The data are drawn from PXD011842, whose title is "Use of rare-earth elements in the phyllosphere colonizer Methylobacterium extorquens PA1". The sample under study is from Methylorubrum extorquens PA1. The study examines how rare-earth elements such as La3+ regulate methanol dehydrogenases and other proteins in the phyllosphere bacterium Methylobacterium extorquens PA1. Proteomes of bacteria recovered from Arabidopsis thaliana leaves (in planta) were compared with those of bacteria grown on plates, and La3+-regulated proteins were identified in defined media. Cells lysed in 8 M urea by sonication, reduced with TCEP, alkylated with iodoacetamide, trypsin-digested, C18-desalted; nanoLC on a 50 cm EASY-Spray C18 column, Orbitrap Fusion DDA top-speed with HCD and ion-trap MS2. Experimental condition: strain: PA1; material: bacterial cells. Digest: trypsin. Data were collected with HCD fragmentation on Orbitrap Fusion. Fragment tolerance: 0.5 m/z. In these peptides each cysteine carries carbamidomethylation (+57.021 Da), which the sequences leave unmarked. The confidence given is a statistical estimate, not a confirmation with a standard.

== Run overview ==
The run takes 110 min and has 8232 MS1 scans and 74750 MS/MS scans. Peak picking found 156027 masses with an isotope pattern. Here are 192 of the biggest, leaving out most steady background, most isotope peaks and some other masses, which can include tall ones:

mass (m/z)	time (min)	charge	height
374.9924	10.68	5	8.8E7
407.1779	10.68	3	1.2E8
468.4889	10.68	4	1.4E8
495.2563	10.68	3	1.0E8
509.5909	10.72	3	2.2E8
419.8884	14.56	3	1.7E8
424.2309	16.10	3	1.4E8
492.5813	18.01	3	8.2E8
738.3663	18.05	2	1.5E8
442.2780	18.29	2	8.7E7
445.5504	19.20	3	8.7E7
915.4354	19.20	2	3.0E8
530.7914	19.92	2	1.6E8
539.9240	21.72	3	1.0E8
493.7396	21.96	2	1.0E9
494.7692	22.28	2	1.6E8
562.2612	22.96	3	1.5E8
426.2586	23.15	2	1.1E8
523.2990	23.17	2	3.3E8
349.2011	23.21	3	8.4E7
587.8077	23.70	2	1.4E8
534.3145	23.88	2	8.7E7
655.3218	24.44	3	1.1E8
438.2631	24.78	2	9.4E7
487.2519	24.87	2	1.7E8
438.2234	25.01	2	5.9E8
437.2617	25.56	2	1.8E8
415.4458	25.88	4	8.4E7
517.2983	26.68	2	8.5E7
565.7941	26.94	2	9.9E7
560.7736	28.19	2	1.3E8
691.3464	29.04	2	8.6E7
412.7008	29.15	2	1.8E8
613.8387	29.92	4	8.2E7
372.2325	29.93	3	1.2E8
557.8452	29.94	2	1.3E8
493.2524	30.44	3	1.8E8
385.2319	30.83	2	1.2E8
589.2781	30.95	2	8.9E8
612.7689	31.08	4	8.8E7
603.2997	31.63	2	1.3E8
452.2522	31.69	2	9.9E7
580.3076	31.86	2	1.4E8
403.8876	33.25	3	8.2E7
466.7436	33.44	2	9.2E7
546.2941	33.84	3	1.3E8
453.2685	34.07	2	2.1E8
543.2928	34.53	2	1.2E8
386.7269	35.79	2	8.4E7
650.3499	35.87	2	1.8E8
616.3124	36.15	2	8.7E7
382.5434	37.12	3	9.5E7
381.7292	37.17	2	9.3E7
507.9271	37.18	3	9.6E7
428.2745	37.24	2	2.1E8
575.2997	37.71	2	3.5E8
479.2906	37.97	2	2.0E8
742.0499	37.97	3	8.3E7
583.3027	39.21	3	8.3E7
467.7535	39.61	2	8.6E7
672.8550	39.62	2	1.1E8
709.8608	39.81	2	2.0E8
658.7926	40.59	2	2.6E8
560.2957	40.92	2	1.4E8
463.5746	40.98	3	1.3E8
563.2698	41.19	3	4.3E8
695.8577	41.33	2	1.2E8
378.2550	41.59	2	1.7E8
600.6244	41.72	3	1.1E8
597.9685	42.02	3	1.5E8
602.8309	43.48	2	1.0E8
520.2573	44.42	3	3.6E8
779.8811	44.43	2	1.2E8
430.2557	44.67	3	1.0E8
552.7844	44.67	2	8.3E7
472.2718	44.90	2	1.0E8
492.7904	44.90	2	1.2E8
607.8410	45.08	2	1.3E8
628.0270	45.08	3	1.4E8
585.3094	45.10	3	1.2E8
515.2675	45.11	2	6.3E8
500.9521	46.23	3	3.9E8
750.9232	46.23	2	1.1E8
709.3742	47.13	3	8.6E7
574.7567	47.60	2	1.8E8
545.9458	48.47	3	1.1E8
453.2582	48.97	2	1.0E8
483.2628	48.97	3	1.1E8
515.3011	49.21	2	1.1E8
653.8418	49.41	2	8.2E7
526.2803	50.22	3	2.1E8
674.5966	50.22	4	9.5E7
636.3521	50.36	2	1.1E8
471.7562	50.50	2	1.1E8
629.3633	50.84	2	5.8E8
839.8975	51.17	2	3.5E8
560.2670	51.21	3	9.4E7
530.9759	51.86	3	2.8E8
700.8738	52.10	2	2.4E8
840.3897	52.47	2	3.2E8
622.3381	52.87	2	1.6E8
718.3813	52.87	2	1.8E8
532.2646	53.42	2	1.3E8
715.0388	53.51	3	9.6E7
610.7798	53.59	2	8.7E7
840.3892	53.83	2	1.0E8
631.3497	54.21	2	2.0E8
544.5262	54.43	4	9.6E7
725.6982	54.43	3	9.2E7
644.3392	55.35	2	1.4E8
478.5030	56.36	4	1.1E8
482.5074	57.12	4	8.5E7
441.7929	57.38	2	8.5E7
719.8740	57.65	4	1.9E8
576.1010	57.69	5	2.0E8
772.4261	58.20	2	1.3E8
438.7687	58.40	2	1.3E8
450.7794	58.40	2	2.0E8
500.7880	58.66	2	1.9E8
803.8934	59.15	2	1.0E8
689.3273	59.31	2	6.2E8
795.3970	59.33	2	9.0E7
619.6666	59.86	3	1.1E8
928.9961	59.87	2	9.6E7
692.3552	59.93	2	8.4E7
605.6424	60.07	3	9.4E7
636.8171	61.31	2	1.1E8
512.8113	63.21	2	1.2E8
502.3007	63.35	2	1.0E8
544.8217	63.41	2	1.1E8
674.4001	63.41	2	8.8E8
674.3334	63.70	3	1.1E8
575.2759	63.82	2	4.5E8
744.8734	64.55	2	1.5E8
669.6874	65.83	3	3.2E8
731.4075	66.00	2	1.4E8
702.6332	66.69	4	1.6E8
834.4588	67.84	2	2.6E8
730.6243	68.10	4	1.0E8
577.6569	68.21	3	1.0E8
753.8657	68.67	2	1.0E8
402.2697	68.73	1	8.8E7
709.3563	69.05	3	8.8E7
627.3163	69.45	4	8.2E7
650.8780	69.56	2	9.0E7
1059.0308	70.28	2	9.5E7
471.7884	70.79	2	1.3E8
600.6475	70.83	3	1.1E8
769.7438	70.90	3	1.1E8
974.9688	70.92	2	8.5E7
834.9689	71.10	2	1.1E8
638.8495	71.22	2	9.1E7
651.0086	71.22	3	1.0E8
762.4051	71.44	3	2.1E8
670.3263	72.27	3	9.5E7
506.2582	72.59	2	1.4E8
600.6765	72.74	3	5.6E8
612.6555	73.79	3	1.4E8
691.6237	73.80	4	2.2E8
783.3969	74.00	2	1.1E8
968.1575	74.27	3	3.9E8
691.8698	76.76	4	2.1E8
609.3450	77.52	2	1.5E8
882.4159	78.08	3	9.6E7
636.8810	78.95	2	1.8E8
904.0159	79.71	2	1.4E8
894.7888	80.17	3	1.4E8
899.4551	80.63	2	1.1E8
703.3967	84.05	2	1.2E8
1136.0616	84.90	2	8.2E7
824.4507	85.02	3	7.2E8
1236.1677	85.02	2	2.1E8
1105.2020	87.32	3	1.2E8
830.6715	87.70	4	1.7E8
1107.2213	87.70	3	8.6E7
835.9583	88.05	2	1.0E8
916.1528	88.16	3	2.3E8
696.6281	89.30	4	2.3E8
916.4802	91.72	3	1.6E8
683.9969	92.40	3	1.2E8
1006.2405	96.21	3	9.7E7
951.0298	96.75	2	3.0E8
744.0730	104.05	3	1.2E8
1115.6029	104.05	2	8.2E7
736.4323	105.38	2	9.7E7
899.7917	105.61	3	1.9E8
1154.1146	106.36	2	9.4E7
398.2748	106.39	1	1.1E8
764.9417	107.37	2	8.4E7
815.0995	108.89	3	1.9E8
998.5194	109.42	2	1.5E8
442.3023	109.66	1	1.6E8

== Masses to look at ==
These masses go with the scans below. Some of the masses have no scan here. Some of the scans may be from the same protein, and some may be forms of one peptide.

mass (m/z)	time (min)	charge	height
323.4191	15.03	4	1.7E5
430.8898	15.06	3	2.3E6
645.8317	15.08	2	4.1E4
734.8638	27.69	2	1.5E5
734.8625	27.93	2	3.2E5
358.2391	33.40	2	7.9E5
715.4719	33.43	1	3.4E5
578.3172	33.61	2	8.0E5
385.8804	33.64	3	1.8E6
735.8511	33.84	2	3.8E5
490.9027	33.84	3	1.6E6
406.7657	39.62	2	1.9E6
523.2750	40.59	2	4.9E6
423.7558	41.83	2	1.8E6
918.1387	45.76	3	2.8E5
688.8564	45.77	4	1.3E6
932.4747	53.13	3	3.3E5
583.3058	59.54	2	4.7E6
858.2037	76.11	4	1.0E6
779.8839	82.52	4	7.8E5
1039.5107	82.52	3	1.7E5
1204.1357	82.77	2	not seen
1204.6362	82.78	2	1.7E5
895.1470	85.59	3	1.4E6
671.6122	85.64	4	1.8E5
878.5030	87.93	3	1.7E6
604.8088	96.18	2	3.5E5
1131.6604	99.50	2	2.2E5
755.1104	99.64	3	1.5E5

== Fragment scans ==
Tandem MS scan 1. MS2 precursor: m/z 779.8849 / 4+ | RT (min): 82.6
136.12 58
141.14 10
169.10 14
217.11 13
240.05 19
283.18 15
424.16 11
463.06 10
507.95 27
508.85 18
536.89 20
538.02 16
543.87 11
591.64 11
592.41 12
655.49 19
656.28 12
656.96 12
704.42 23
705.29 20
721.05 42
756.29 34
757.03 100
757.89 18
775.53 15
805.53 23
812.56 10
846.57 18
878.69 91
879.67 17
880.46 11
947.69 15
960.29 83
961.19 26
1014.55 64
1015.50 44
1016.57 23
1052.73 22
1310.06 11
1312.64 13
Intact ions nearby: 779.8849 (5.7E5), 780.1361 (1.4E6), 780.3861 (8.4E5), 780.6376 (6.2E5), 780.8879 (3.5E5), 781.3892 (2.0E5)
Interpretation: AKPFAELHDDGGAMAPFYLAPAAALEGETR
Estimated probability: 99%
Other possibilities: none
Annotated peaks: 136.12 is immonium Y; 507.95 is y10^2+; 591.64 is b11^2+ or y5; 655.49 is b13^2+; 704.42 is y6; 721.05 is b14^2+; 756.29 is b15^2+; 775.53 is y7; 846.57 is y8; 878.69 is b17^2+; 960.29 is b18^2+; 1014.55 is y10; 1015.50 is y10 isotope

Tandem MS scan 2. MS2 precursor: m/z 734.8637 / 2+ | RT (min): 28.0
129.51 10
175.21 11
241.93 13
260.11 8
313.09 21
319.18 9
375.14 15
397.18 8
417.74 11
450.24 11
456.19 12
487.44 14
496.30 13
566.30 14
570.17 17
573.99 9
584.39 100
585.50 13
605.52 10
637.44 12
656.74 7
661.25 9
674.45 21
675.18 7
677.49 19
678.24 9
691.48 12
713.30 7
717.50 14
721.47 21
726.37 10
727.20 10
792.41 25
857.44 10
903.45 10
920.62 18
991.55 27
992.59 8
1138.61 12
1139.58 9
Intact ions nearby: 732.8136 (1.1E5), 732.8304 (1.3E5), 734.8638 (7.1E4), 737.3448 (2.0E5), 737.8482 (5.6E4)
Interpretation: DGSAFAQAHPPATAK
Estimated probability: 99%
Other possibilities: none
Annotated peaks: 241.93 is b3-H2O; 260.11 is b3; 313.09 is b4-H2O; 319.18 is y3; 397.18 is y8^2+; 450.24 is a5; 487.44 is y5; 496.30 is y10^2+; 566.30 is y6-H2O; 570.17 is y11^2+; 584.39 is y6; 585.50 is y6 isotope; 605.52 is y12^2+; 677.49 is b7 or y14^2+; 721.47 is y7; 792.41 is y8; 857.44 is a9; 903.45 is y9-NH3; 920.62 is y9; 991.55 is y10; 992.59 is y10 isotope; 1138.61 is y11; 1139.58 is y11 isotope

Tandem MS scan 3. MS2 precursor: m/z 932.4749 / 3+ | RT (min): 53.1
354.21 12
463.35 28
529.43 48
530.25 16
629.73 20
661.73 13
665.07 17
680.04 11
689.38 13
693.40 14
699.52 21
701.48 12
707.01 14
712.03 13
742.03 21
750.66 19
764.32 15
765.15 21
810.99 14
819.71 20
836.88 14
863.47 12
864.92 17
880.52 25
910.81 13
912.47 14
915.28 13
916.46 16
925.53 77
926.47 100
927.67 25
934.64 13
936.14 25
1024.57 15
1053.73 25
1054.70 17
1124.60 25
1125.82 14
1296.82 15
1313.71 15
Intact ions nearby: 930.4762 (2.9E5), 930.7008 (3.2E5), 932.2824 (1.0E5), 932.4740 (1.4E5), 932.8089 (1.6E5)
Interpretation: unidentified

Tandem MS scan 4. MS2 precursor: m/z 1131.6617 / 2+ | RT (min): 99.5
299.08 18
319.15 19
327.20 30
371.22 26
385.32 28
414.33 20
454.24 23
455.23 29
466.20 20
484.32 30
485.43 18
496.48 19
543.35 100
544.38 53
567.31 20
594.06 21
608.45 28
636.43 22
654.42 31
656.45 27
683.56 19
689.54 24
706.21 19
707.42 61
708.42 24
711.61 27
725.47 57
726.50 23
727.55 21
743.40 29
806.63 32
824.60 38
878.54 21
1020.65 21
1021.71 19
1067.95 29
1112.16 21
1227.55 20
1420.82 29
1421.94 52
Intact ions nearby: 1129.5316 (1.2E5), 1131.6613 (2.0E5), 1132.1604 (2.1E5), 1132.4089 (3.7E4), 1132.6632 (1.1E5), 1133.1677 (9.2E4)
Interpretation: SIVLASTAVPGVFPPVAIPAEVK
Estimated probability: 90%
Other possibilities: none
Annotated peaks: 385.32 is a4; 466.20 is b5-H2O; 484.32 is b5; 543.35 is y5; 654.42 is b7-H2O; 656.45 is y6; 725.47 is b8-H2O; 726.50 is b8-H2O isotope; 743.40 is b8; 824.60 is b9-H2O; 1020.65 is y10; 1420.82 is y14

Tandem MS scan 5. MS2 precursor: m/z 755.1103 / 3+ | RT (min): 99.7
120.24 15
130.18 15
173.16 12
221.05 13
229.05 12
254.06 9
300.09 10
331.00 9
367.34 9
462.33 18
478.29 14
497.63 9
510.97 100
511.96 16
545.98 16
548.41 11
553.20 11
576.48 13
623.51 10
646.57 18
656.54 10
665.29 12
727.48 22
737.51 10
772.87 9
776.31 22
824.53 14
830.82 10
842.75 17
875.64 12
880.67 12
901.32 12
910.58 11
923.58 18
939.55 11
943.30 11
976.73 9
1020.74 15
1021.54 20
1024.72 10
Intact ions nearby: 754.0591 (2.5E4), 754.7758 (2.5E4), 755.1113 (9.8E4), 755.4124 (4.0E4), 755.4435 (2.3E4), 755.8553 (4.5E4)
Interpretation: SIVLASTAVPGVFPPVAIPAEVK selected as M+1
Estimated probability: 90%
Other possibilities: none
Annotated peaks: 120.24 is immonium F; 130.18 is y1-NH3; 173.16 is a2; 300.09 is b3; 462.33 is y9^2+; 510.97 is y10^2+; 548.41 is b12^2+; 656.54 is y6; 727.48 is y7; 824.53 is b9-H2O; 842.75 is b9; 923.58 is y9; 939.55 is b10; 1020.74 is y10

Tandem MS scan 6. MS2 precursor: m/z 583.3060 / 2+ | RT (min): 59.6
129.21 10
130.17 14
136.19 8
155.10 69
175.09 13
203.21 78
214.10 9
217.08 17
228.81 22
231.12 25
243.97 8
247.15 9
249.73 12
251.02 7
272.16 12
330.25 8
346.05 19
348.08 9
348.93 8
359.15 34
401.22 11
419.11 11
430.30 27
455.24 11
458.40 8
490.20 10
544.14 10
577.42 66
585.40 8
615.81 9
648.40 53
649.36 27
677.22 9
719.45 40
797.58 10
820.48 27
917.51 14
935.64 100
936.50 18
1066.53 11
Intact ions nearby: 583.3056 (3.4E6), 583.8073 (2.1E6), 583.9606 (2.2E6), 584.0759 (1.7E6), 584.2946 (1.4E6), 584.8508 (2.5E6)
Interpretation: VMDTAAFALAR
Estimated probability: 99%
Other possibilities: none
Annotated peaks: 175.09 is y1; 203.21 is a2; 214.10 is b2-NH3; 231.12 is b2; 346.05 is b3; 359.15 is y3; 430.30 is y4; 490.20 is a5; 577.42 is y5; 648.40 is y6; 649.36 is y6 isotope; 719.45 is y7; 820.48 is y8; 917.51 is y9-H2O; 935.64 is y9; 936.50 is y9 isotope; 1066.53 is y10

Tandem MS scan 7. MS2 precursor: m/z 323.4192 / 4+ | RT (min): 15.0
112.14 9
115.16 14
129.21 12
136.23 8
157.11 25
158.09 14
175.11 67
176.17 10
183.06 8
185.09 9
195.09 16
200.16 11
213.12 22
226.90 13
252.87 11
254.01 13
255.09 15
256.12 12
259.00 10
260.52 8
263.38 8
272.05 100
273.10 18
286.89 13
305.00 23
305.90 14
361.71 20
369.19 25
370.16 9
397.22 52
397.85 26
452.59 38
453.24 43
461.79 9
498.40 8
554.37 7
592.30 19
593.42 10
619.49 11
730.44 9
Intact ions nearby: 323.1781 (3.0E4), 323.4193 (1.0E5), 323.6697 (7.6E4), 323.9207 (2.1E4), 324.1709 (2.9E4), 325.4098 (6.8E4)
Interpretation: RDPEAIRYDR
Estimated probability: 99%
Other possibilities: none
Annotated peaks: 129.21 is a1; 136.23 is immonium Y; 157.11 is y1-H2O; 175.11 is y1; 185.09 is b3^2+; 255.09 is b2-NH3; 272.05 is b2; 361.71 is y5^2+; 369.19 is b3; 370.16 is b3 isotope; 397.22 is y6^2+; 453.24 is y3; 461.79 is y7^2+; 498.40 is b4; 592.30 is y4-NH3; 593.42 is y4-NH3 isotope

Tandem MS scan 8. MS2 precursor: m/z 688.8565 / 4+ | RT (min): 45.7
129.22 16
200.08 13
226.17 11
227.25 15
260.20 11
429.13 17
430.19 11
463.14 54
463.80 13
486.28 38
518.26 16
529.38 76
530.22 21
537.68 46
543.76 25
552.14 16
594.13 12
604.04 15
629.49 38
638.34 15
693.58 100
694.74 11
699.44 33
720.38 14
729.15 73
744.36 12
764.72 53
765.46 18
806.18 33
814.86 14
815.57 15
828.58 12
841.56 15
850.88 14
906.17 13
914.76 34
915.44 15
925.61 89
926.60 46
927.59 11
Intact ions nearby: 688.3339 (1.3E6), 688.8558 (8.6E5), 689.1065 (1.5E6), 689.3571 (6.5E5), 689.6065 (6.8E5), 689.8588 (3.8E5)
Interpretation: KPADARPDYTAAQAATAQPEGLPASVR
Estimated probability: 90%
Other possibilities: none
Annotated peaks: 226.17 is b2; 486.28 is b14^3+; 529.38 is y5; 530.22 is y5 isotope; 543.76 is b16^3+; 594.13 is b11^2+; 629.49 is b12^2+; 693.58 is b13^2+; 699.44 is y7; 729.15 is b14^2+; 764.72 is b15^2+; 806.18 is b16-H2O^2+; 814.86 is b16^2+; 828.58 is y8; 841.56 is b17-H2O^2+; 850.88 is b17^2+; 914.76 is b18^2+; 925.61 is y9; 926.60 is y9 isotope

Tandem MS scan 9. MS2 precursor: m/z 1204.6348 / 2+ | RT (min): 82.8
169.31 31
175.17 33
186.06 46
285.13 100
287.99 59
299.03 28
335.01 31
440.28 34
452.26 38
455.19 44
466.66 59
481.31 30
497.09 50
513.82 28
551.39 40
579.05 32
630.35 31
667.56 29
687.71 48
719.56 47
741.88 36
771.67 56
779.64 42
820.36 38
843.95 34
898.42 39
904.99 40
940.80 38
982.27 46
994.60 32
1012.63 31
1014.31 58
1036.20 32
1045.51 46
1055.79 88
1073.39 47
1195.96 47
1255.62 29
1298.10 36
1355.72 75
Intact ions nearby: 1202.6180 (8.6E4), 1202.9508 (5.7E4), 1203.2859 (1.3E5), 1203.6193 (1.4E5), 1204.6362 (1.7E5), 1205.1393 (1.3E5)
Interpretation: GQVVVLAGGTGNPYFTTDTAAVLR selected as M+1
Estimated probability: 80%
Other possibilities: something else (20%)
Annotated peaks: 175.17 is y1; 186.06 is b2; 285.13 is b3; 287.99 is y2; 440.28 is y4-H2O; 630.35 is y6; 667.56 is b7; 1012.63 is y20^2+

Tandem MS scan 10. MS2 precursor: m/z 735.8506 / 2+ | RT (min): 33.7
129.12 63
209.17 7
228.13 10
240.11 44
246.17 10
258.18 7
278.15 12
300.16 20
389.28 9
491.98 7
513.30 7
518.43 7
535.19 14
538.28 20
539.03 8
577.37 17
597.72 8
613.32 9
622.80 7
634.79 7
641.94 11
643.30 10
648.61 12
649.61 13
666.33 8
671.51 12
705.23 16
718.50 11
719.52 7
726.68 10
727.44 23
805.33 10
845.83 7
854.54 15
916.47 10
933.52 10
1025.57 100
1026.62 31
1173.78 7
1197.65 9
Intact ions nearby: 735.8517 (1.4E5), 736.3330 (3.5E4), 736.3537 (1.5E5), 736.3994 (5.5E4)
Interpretation: TSEKPFDQPYMK
Estimated probability: 99%
Other possibilities: none
Annotated peaks: 129.12 is y1-H2O; 278.15 is y2; 300.16 is b3-H2O; 513.30 is y8^2+; 538.28 is y4; 577.37 is y9^2+; 641.94 is y10^2+; 666.33 is y5; 726.68 is parent-H2O^2+; 805.33 is b7; 916.47 is b8-NH3; 933.52 is b8; 1025.57 is y8; 1026.62 is y8 isotope

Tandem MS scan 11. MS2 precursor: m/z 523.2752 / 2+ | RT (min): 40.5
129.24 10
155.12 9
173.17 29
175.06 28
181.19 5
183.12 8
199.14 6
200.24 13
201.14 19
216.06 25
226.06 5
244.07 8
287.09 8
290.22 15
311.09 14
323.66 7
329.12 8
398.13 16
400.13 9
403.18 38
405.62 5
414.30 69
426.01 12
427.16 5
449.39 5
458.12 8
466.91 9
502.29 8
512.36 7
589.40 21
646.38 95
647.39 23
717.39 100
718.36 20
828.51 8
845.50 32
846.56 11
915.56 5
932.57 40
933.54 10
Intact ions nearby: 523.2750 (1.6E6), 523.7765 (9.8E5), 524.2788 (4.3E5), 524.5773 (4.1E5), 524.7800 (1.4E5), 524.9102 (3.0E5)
Interpretation: ISQAGWIDR
Estimated probability: 99%
Other possibilities: none
Annotated peaks: 173.17 is a2; 175.06 is y1; 183.12 is b2-H2O; 201.14 is b2; 290.22 is y2; 311.09 is b3-H2O; 323.66 is y5^2+; 329.12 is b3; 400.13 is b4; 403.18 is y3; 414.30 is y7-H2O^2+; 466.91 is y8^2+; 589.40 is y4; 646.38 is y5; 647.39 is y5 isotope; 717.39 is y6; 718.36 is y6 isotope; 828.51 is y7-NH3; 845.50 is y7; 846.56 is y7 isotope; 915.56 is y8-NH3; 932.57 is y8; 933.54 is y8 isotope

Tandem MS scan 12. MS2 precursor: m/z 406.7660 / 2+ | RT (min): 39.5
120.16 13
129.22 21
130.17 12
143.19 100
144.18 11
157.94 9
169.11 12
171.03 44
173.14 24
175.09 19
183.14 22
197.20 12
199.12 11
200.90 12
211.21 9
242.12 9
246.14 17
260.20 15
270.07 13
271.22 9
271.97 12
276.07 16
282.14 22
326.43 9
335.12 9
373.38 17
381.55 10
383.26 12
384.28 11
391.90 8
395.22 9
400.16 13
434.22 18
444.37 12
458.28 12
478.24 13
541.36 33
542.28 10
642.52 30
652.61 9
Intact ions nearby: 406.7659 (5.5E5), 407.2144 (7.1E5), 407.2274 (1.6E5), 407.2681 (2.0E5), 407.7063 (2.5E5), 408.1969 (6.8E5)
Interpretation: AVTPALLK
Estimated probability: 99%
Other possibilities: none
Annotated peaks: 143.19 is a2; 171.03 is b2; 242.12 is y2-H2O; 260.20 is y2; 271.97 is b3; 373.38 is y3; 444.37 is y4; 541.36 is y5; 542.28 is y5 isotope; 642.52 is y6

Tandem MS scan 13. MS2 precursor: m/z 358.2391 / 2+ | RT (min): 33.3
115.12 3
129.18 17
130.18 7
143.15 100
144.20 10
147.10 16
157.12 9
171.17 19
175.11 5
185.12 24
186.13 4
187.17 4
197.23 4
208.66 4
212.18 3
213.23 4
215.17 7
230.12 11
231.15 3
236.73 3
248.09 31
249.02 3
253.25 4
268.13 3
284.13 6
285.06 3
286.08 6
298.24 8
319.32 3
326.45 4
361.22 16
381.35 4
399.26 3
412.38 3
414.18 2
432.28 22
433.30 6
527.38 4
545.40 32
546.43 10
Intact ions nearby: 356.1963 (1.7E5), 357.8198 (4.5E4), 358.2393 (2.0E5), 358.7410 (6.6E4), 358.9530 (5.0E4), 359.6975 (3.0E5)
Interpretation: AVLALTK
Estimated probability: 90%
Other possibilities: none
Annotated peaks: 129.18 is y1-H2O; 143.15 is a2; 147.10 is y1; 171.17 is b2; 230.12 is y2-H2O; 248.09 is y2; 284.13 is b3; 361.22 is y3; 414.18 is y4-H2O; 432.28 is y4; 433.30 is y4 isotope; 527.38 is y5-H2O; 545.40 is y5; 546.43 is y5 isotope

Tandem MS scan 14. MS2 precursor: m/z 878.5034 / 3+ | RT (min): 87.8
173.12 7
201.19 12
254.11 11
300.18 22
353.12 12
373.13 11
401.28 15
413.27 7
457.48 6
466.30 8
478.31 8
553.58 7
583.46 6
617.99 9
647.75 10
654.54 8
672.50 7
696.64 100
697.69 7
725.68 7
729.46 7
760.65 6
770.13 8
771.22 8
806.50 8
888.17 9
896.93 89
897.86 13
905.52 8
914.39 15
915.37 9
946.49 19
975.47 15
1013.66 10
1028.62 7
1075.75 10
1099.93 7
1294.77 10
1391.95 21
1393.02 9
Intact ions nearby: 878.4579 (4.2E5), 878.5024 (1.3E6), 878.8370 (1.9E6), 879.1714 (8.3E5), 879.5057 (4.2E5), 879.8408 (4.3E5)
Interpretation: SIVLASTAVPGVFPPVAIPAEVKDGAK
Estimated probability: 90%
Other possibilities: none
Annotated peaks: 173.12 is a2; 201.19 is b2; 300.18 is b3; 373.13 is y4-NH3; 413.27 is b4; 466.30 is b5-H2O; 647.75 is y13^2+; 672.50 is b7; 696.64 is y14^2+; 729.46 is y7-NH3; 770.13 is y15^2+; 896.93 is y18^2+; 914.39 is y9; 915.37 is y9 isotope; 946.49 is y19^2+; 1075.75 is y22^2+; 1294.77 is y13; 1391.95 is y14; 1393.02 is y14 isotope

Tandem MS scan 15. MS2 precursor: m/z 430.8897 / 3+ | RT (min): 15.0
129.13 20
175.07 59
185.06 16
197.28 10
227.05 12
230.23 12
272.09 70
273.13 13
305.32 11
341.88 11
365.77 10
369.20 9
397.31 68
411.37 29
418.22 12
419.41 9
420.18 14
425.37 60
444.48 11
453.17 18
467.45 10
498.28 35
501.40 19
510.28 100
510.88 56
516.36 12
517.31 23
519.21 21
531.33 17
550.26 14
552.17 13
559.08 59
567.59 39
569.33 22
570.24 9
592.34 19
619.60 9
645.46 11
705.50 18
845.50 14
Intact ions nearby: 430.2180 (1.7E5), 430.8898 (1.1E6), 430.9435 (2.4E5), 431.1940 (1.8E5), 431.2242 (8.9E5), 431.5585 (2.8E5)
Same neutral mass as scan 7, at another charge and at about the same time. Shared peaks include scan 7's b2, b3, b3^2+, b4, y1, y3 and y6^2+.
Interpretation: RDPEAIRYDR
Estimated probability: 99%
Other possibilities: none
Annotated peaks: 129.13 is a1; 175.07 is y1; 185.06 is b3^2+; 227.05 is y3^2+; 272.09 is b2; 305.32 is y4^2+; 341.88 is b6^2+; 369.20 is b3; 397.31 is y6^2+; 420.18 is b7^2+; 453.17 is y3; 498.28 is b4; 501.40 is b8^2+ or y8-H2O^2+; 510.28 is y8^2+; 559.08 is b9^2+; 567.59 is y9^2+; 569.33 is b5; 570.24 is b5 isotope

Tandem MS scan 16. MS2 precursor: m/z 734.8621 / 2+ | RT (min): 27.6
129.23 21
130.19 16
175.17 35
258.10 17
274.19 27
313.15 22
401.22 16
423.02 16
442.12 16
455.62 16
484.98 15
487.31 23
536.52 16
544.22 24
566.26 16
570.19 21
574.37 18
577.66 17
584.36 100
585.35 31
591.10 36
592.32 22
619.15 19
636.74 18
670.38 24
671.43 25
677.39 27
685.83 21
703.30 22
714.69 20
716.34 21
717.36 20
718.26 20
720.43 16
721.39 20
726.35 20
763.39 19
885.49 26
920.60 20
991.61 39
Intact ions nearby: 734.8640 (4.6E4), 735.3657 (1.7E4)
The same precursor as scan 2 and at about the same time. The peaks in common include that scan's y5, y6, y7, y9 and y10.
Interpretation: DGSAFAQAHPPATAK
Estimated probability: 99%
Other possibilities: none
Annotated peaks: 129.23 is y1-H2O; 313.15 is b4-H2O; 487.31 is y5; 584.36 is y6; 585.35 is y6 isotope; 677.39 is b7; 720.43 is a8; 721.39 is y7; 885.49 is b9; 920.60 is y9; 991.61 is y10

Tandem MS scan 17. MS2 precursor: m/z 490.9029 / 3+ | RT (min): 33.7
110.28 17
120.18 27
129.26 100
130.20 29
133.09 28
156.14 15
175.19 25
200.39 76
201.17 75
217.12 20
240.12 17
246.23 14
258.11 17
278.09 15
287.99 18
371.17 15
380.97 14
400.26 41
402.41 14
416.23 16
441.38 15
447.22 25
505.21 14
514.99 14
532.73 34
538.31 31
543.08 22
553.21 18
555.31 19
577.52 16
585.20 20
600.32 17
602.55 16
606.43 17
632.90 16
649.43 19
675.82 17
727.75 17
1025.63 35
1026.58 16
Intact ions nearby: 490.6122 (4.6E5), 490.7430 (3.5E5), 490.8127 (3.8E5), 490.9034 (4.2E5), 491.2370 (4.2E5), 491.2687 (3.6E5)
Same neutral mass as scan 10, at another charge and at about the same time. The peaks in common include that scan's y2, y4, y8 and y9^2+.
Interpretation: TSEKPFDQPYMK
Estimated probability: 99%
Other possibilities: none
Annotated peaks: 120.18 is immonium F; 129.26 is y1-H2O; 278.09 is y2; 441.38 is y3; 538.31 is y4; 577.52 is y9^2+; 632.90 is y10-H2O^2+; 1025.63 is y8; 1026.58 is y8 isotope

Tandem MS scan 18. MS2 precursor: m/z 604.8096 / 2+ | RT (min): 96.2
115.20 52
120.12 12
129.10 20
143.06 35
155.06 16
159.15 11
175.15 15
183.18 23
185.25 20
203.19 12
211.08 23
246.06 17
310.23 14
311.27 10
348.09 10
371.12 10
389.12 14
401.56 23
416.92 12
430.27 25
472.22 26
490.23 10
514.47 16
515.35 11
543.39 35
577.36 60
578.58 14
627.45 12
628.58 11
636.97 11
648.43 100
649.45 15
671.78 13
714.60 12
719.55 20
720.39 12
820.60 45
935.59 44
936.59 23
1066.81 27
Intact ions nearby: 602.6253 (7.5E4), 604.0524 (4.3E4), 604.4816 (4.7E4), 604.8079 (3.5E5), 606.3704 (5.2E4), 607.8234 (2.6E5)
Relative to scan 6, the neutral mass is about 43.01 Da heavier. Recurring here: scan 6's y1, y4, y5, y6, y7, y8, y9 and y10. Shifted by that mass: scan 6's b3 to 389.12.
Interpretation: [+43.0058]-VMDTAAFALAR
Estimated probability: 90%
Other possibilities: none
Annotated peaks: 115.20 is a1; 120.12 is immonium F; 143.06 is b1; 175.15 is y1; 246.06 is y2 or a2; 371.12 is b3-H2O; 389.12 is b3; 430.27 is y4; 472.22 is b4-H2O; 490.23 is b4; 543.39 is b5-H2O; 577.36 is y5; 648.43 is y6; 649.45 is y6 isotope; 719.55 is y7; 820.60 is y8; 935.59 is y9; 936.59 is y9 isotope; 1066.81 is y10

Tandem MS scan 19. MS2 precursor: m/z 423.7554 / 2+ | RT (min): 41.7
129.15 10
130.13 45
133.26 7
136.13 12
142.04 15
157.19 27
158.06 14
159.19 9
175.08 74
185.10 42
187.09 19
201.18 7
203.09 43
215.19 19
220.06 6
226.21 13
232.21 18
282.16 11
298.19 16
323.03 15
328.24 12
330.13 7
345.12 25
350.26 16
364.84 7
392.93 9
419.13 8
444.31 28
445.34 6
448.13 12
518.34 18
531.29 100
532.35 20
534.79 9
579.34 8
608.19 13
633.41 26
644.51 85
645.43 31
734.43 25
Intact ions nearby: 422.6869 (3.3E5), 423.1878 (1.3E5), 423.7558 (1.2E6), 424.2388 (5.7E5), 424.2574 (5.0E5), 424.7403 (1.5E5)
Interpretation: TTLSVLGR
Estimated probability: 99%
Other possibilities: none
Annotated peaks: 157.19 is y1-H2O; 175.08 is y1 or a2; 185.10 is b2-H2O; 203.09 is b2; 232.21 is y2; 298.19 is b3-H2O; 345.12 is y3; 444.31 is y4; 445.34 is y4 isotope; 531.29 is y5; 532.35 is y5 isotope; 644.51 is y6; 645.43 is y6 isotope

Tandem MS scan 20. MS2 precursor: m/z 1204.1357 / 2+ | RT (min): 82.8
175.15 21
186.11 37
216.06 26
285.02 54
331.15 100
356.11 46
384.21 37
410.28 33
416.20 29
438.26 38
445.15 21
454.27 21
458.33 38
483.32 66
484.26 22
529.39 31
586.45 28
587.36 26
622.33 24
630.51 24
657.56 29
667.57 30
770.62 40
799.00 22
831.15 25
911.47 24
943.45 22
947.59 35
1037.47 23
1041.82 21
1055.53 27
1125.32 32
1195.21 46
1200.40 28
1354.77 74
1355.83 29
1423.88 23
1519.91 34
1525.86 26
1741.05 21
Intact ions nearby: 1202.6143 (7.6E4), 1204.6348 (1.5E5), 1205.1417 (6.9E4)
Interpretation: GQVVVLAGGTGNPYFTTDTAAVLR
Estimated probability: 99%
Other possibilities: none
Annotated peaks: 175.15 is y1; 186.11 is b2; 285.02 is b3; 384.21 is b4; 458.33 is y4; 483.32 is b5; 484.26 is b5 isotope; 529.39 is y5; 630.51 is y6; 667.57 is b7; 911.47 is a11; 947.59 is y9; 1195.21 is parent-H2O^2+; 1354.77 is y12; 1355.83 is y12 isotope; 1525.86 is y14; 1741.05 is y17

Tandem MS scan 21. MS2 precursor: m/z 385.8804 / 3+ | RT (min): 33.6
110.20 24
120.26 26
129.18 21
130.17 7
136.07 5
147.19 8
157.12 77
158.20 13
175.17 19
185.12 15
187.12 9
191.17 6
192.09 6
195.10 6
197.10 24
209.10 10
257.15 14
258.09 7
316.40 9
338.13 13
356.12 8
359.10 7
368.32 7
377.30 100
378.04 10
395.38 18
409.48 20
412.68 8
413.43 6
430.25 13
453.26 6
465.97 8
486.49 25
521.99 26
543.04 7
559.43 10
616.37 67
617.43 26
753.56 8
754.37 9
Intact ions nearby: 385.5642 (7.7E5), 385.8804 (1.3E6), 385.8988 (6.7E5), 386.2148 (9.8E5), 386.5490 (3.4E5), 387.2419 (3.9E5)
Interpretation: ALFAHGEALAR
Estimated probability: 99%
Other possibilities: none
Annotated peaks: 110.20 is immonium H; 157.12 is a2 or y1-H2O; 175.17 is y1; 185.12 is b2; 368.32 is y7-H2O^2+; 377.30 is y7^2+; 412.68 is y8^2+; 430.25 is y4; 486.49 is y9^2+; 543.04 is y10^2+; 559.43 is y5; 616.37 is y6; 617.43 is y6 isotope; 753.56 is y7

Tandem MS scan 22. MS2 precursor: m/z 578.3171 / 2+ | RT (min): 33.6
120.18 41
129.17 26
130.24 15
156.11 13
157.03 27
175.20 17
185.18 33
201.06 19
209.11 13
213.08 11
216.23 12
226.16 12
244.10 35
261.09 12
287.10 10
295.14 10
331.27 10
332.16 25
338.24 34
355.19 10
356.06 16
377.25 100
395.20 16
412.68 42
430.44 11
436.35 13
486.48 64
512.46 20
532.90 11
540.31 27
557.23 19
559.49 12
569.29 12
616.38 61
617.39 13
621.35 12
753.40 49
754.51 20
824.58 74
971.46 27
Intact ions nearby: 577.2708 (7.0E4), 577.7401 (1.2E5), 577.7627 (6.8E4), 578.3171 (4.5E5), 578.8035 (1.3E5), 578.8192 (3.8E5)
Same neutral mass as scan 21, in a different charge state and at about the same time. The peaks in common include that scan's y1, y4, y5, y6, y7, y7^2+, y8^2+ and y9^2+.
Interpretation: ALFAHGEALAR
Estimated probability: 99%
Other possibilities: none
Annotated peaks: 120.18 is immonium F; 157.03 is a2 or y1-H2O; 175.20 is y1; 185.18 is b2; 332.16 is b3; 377.25 is y7^2+; 412.68 is y8^2+; 430.44 is y4; 486.48 is y9^2+; 540.31 is b5; 559.49 is y5; 569.29 is parent-H2O^2+; 616.38 is y6; 617.39 is y6 isotope; 753.40 is y7; 754.51 is y7 isotope; 824.58 is y8; 971.46 is y9

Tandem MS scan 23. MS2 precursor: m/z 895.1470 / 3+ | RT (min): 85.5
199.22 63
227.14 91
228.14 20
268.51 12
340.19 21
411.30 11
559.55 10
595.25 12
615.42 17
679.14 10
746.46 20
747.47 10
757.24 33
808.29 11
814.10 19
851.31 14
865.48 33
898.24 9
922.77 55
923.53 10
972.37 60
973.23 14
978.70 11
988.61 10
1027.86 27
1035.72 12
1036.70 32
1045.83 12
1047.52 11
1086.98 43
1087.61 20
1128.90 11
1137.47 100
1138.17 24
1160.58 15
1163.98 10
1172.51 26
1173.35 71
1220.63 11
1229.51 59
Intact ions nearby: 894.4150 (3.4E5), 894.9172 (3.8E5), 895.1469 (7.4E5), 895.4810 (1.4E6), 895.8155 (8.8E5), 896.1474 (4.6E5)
Interpretation: LLIATTQVDSERPVLWDMGAIAQR
Estimated probability: 99%
Other possibilities: none
Annotated peaks: 199.22 is a2; 227.14 is b2; 340.19 is b3; 411.30 is b4; 595.25 is b6-H2O; 615.42 is y6; 679.14 is y12^2+; 746.46 is y7; 747.47 is y7 isotope; 757.24 is y13^2+; 922.77 is y16^2+; 972.37 is y17^2+; 1047.52 is y9; 1086.98 is y19^2+; 1137.47 is y20^2+; 1160.58 is y10; 1172.51 is y21^2+; 1229.51 is y22^2+

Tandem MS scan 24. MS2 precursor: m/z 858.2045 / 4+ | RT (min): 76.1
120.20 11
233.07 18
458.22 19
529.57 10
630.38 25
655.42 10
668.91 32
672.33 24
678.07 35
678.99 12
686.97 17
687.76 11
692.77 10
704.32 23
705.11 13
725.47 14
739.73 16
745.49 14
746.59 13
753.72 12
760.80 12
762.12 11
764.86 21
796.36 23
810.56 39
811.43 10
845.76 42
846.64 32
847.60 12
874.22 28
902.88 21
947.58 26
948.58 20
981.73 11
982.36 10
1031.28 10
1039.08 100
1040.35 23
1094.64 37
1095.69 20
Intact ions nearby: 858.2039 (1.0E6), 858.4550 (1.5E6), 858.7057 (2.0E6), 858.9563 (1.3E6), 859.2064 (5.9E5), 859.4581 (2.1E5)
Relative to scan 20, the neutral mass is about 1022.53 Da heavier. Recurring here: that scan's y4, y6 and y9.
Interpretation: [-17.0265]-QPALHHLDKGQVVVLAGGTGNPYFTTDTAAVLR
Estimated probability: 90%
Other possibilities: none
Annotated peaks: 120.20 is immonium F; 458.22 is y4; 630.38 is y6; 678.07 is y12^2+; 692.77 is b21^3+; 745.49 is y7; 753.72 is b14^2+; 845.76 is b16^2+; 874.22 is b17^2+; 902.88 is b18^2+; 947.58 is y9; 981.73 is b20^2+; 1094.64 is y10; 1095.69 is y10 isotope

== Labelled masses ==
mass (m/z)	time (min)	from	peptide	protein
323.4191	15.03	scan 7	RDPEAIRYDR	pyrH
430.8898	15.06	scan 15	RDPEAIRYDR	pyrH
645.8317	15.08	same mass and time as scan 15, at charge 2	RDPEAIRYDR	pyrH
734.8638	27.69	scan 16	DGSAFAQAHPPATAK	Patatin (B7L2L6)
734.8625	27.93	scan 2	DGSAFAQAHPPATAK	Patatin (B7L2L6)
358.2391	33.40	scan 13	AVLALTK	Patatin (B7L2L6)
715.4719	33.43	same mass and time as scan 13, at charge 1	AVLALTK	Patatin (B7L2L6)
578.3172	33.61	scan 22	ALFAHGEALAR	Patatin (B7L2L6)
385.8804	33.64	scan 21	ALFAHGEALAR	Patatin (B7L2L6)
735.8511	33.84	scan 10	TSEKPFDQPYMK	Patatin (B7L2L6)
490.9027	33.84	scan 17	TSEKPFDQPYMK	Patatin (B7L2L6)
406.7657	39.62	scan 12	AVTPALLK	Patatin (B7L2L6)
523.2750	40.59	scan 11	ISQAGWIDR	pyrH
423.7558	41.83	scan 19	TTLSVLGR	Patatin (B7L2L6)
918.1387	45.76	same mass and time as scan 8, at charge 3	KPADARPDYTAAQAATAQPEGLPASVR	Patatin (B7L2L6)
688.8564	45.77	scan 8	KPADARPDYTAAQAATAQPEGLPASVR	Patatin (B7L2L6)
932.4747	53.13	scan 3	not assigned	-
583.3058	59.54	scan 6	VMDTAAFALAR	pyrH
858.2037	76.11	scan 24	[-17.0265]-QPALHHLDKGQVVVLAGGTGNPYFTTDTAAVLR	pyrH
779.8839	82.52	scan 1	AKPFAELHDDGGAMAPFYLAPAAALEGETR	Patatin (B7L2L6)
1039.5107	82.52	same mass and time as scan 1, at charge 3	AKPFAELHDDGGAMAPFYLAPAAALEGETR	Patatin (B7L2L6)
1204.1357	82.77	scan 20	GQVVVLAGGTGNPYFTTDTAAVLR	pyrH
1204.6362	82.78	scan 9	GQVVVLAGGTGNPYFTTDTAAVLR selected as M+1 (uncertain)	pyrH, if the peptide is right
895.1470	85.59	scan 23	LLIATTQVDSERPVLWDMGAIAQR	Patatin (B7L2L6)
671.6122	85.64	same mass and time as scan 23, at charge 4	LLIATTQVDSERPVLWDMGAIAQR	Patatin (B7L2L6)
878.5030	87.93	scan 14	SIVLASTAVPGVFPPVAIPAEVKDGAK	Patatin (B7L2L6)
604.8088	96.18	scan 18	[+43.0058]-VMDTAAFALAR	pyrH
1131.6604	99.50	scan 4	SIVLASTAVPGVFPPVAIPAEVK	Patatin (B7L2L6)
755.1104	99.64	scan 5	SIVLASTAVPGVFPPVAIPAEVK selected as M+1	Patatin (B7L2L6)

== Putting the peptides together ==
- Scans 1, 2, 4, 5, 8, 10, 12, 13, 14, 16, 17, 19, 21, 22 and 23: 11 peptides of Patatin (Mchl_4284, B7L2L6, Methylorubrum extorquens). These scans cover residues 43-69, 186-193, 205-228, 243-299, 325-332, 344-350 and 372-409 of its 437 residues.
- Scans 6, 7, 11, 15, 18, 20 and 24: 5 peptides of Uridylate kinase (pyrH, B7KZG2, Methylorubrum extorquens). These scans cover residues 64-72, 119-151, 176-185 and 198-208 of its 240 residues. Scan 9 may belong here too.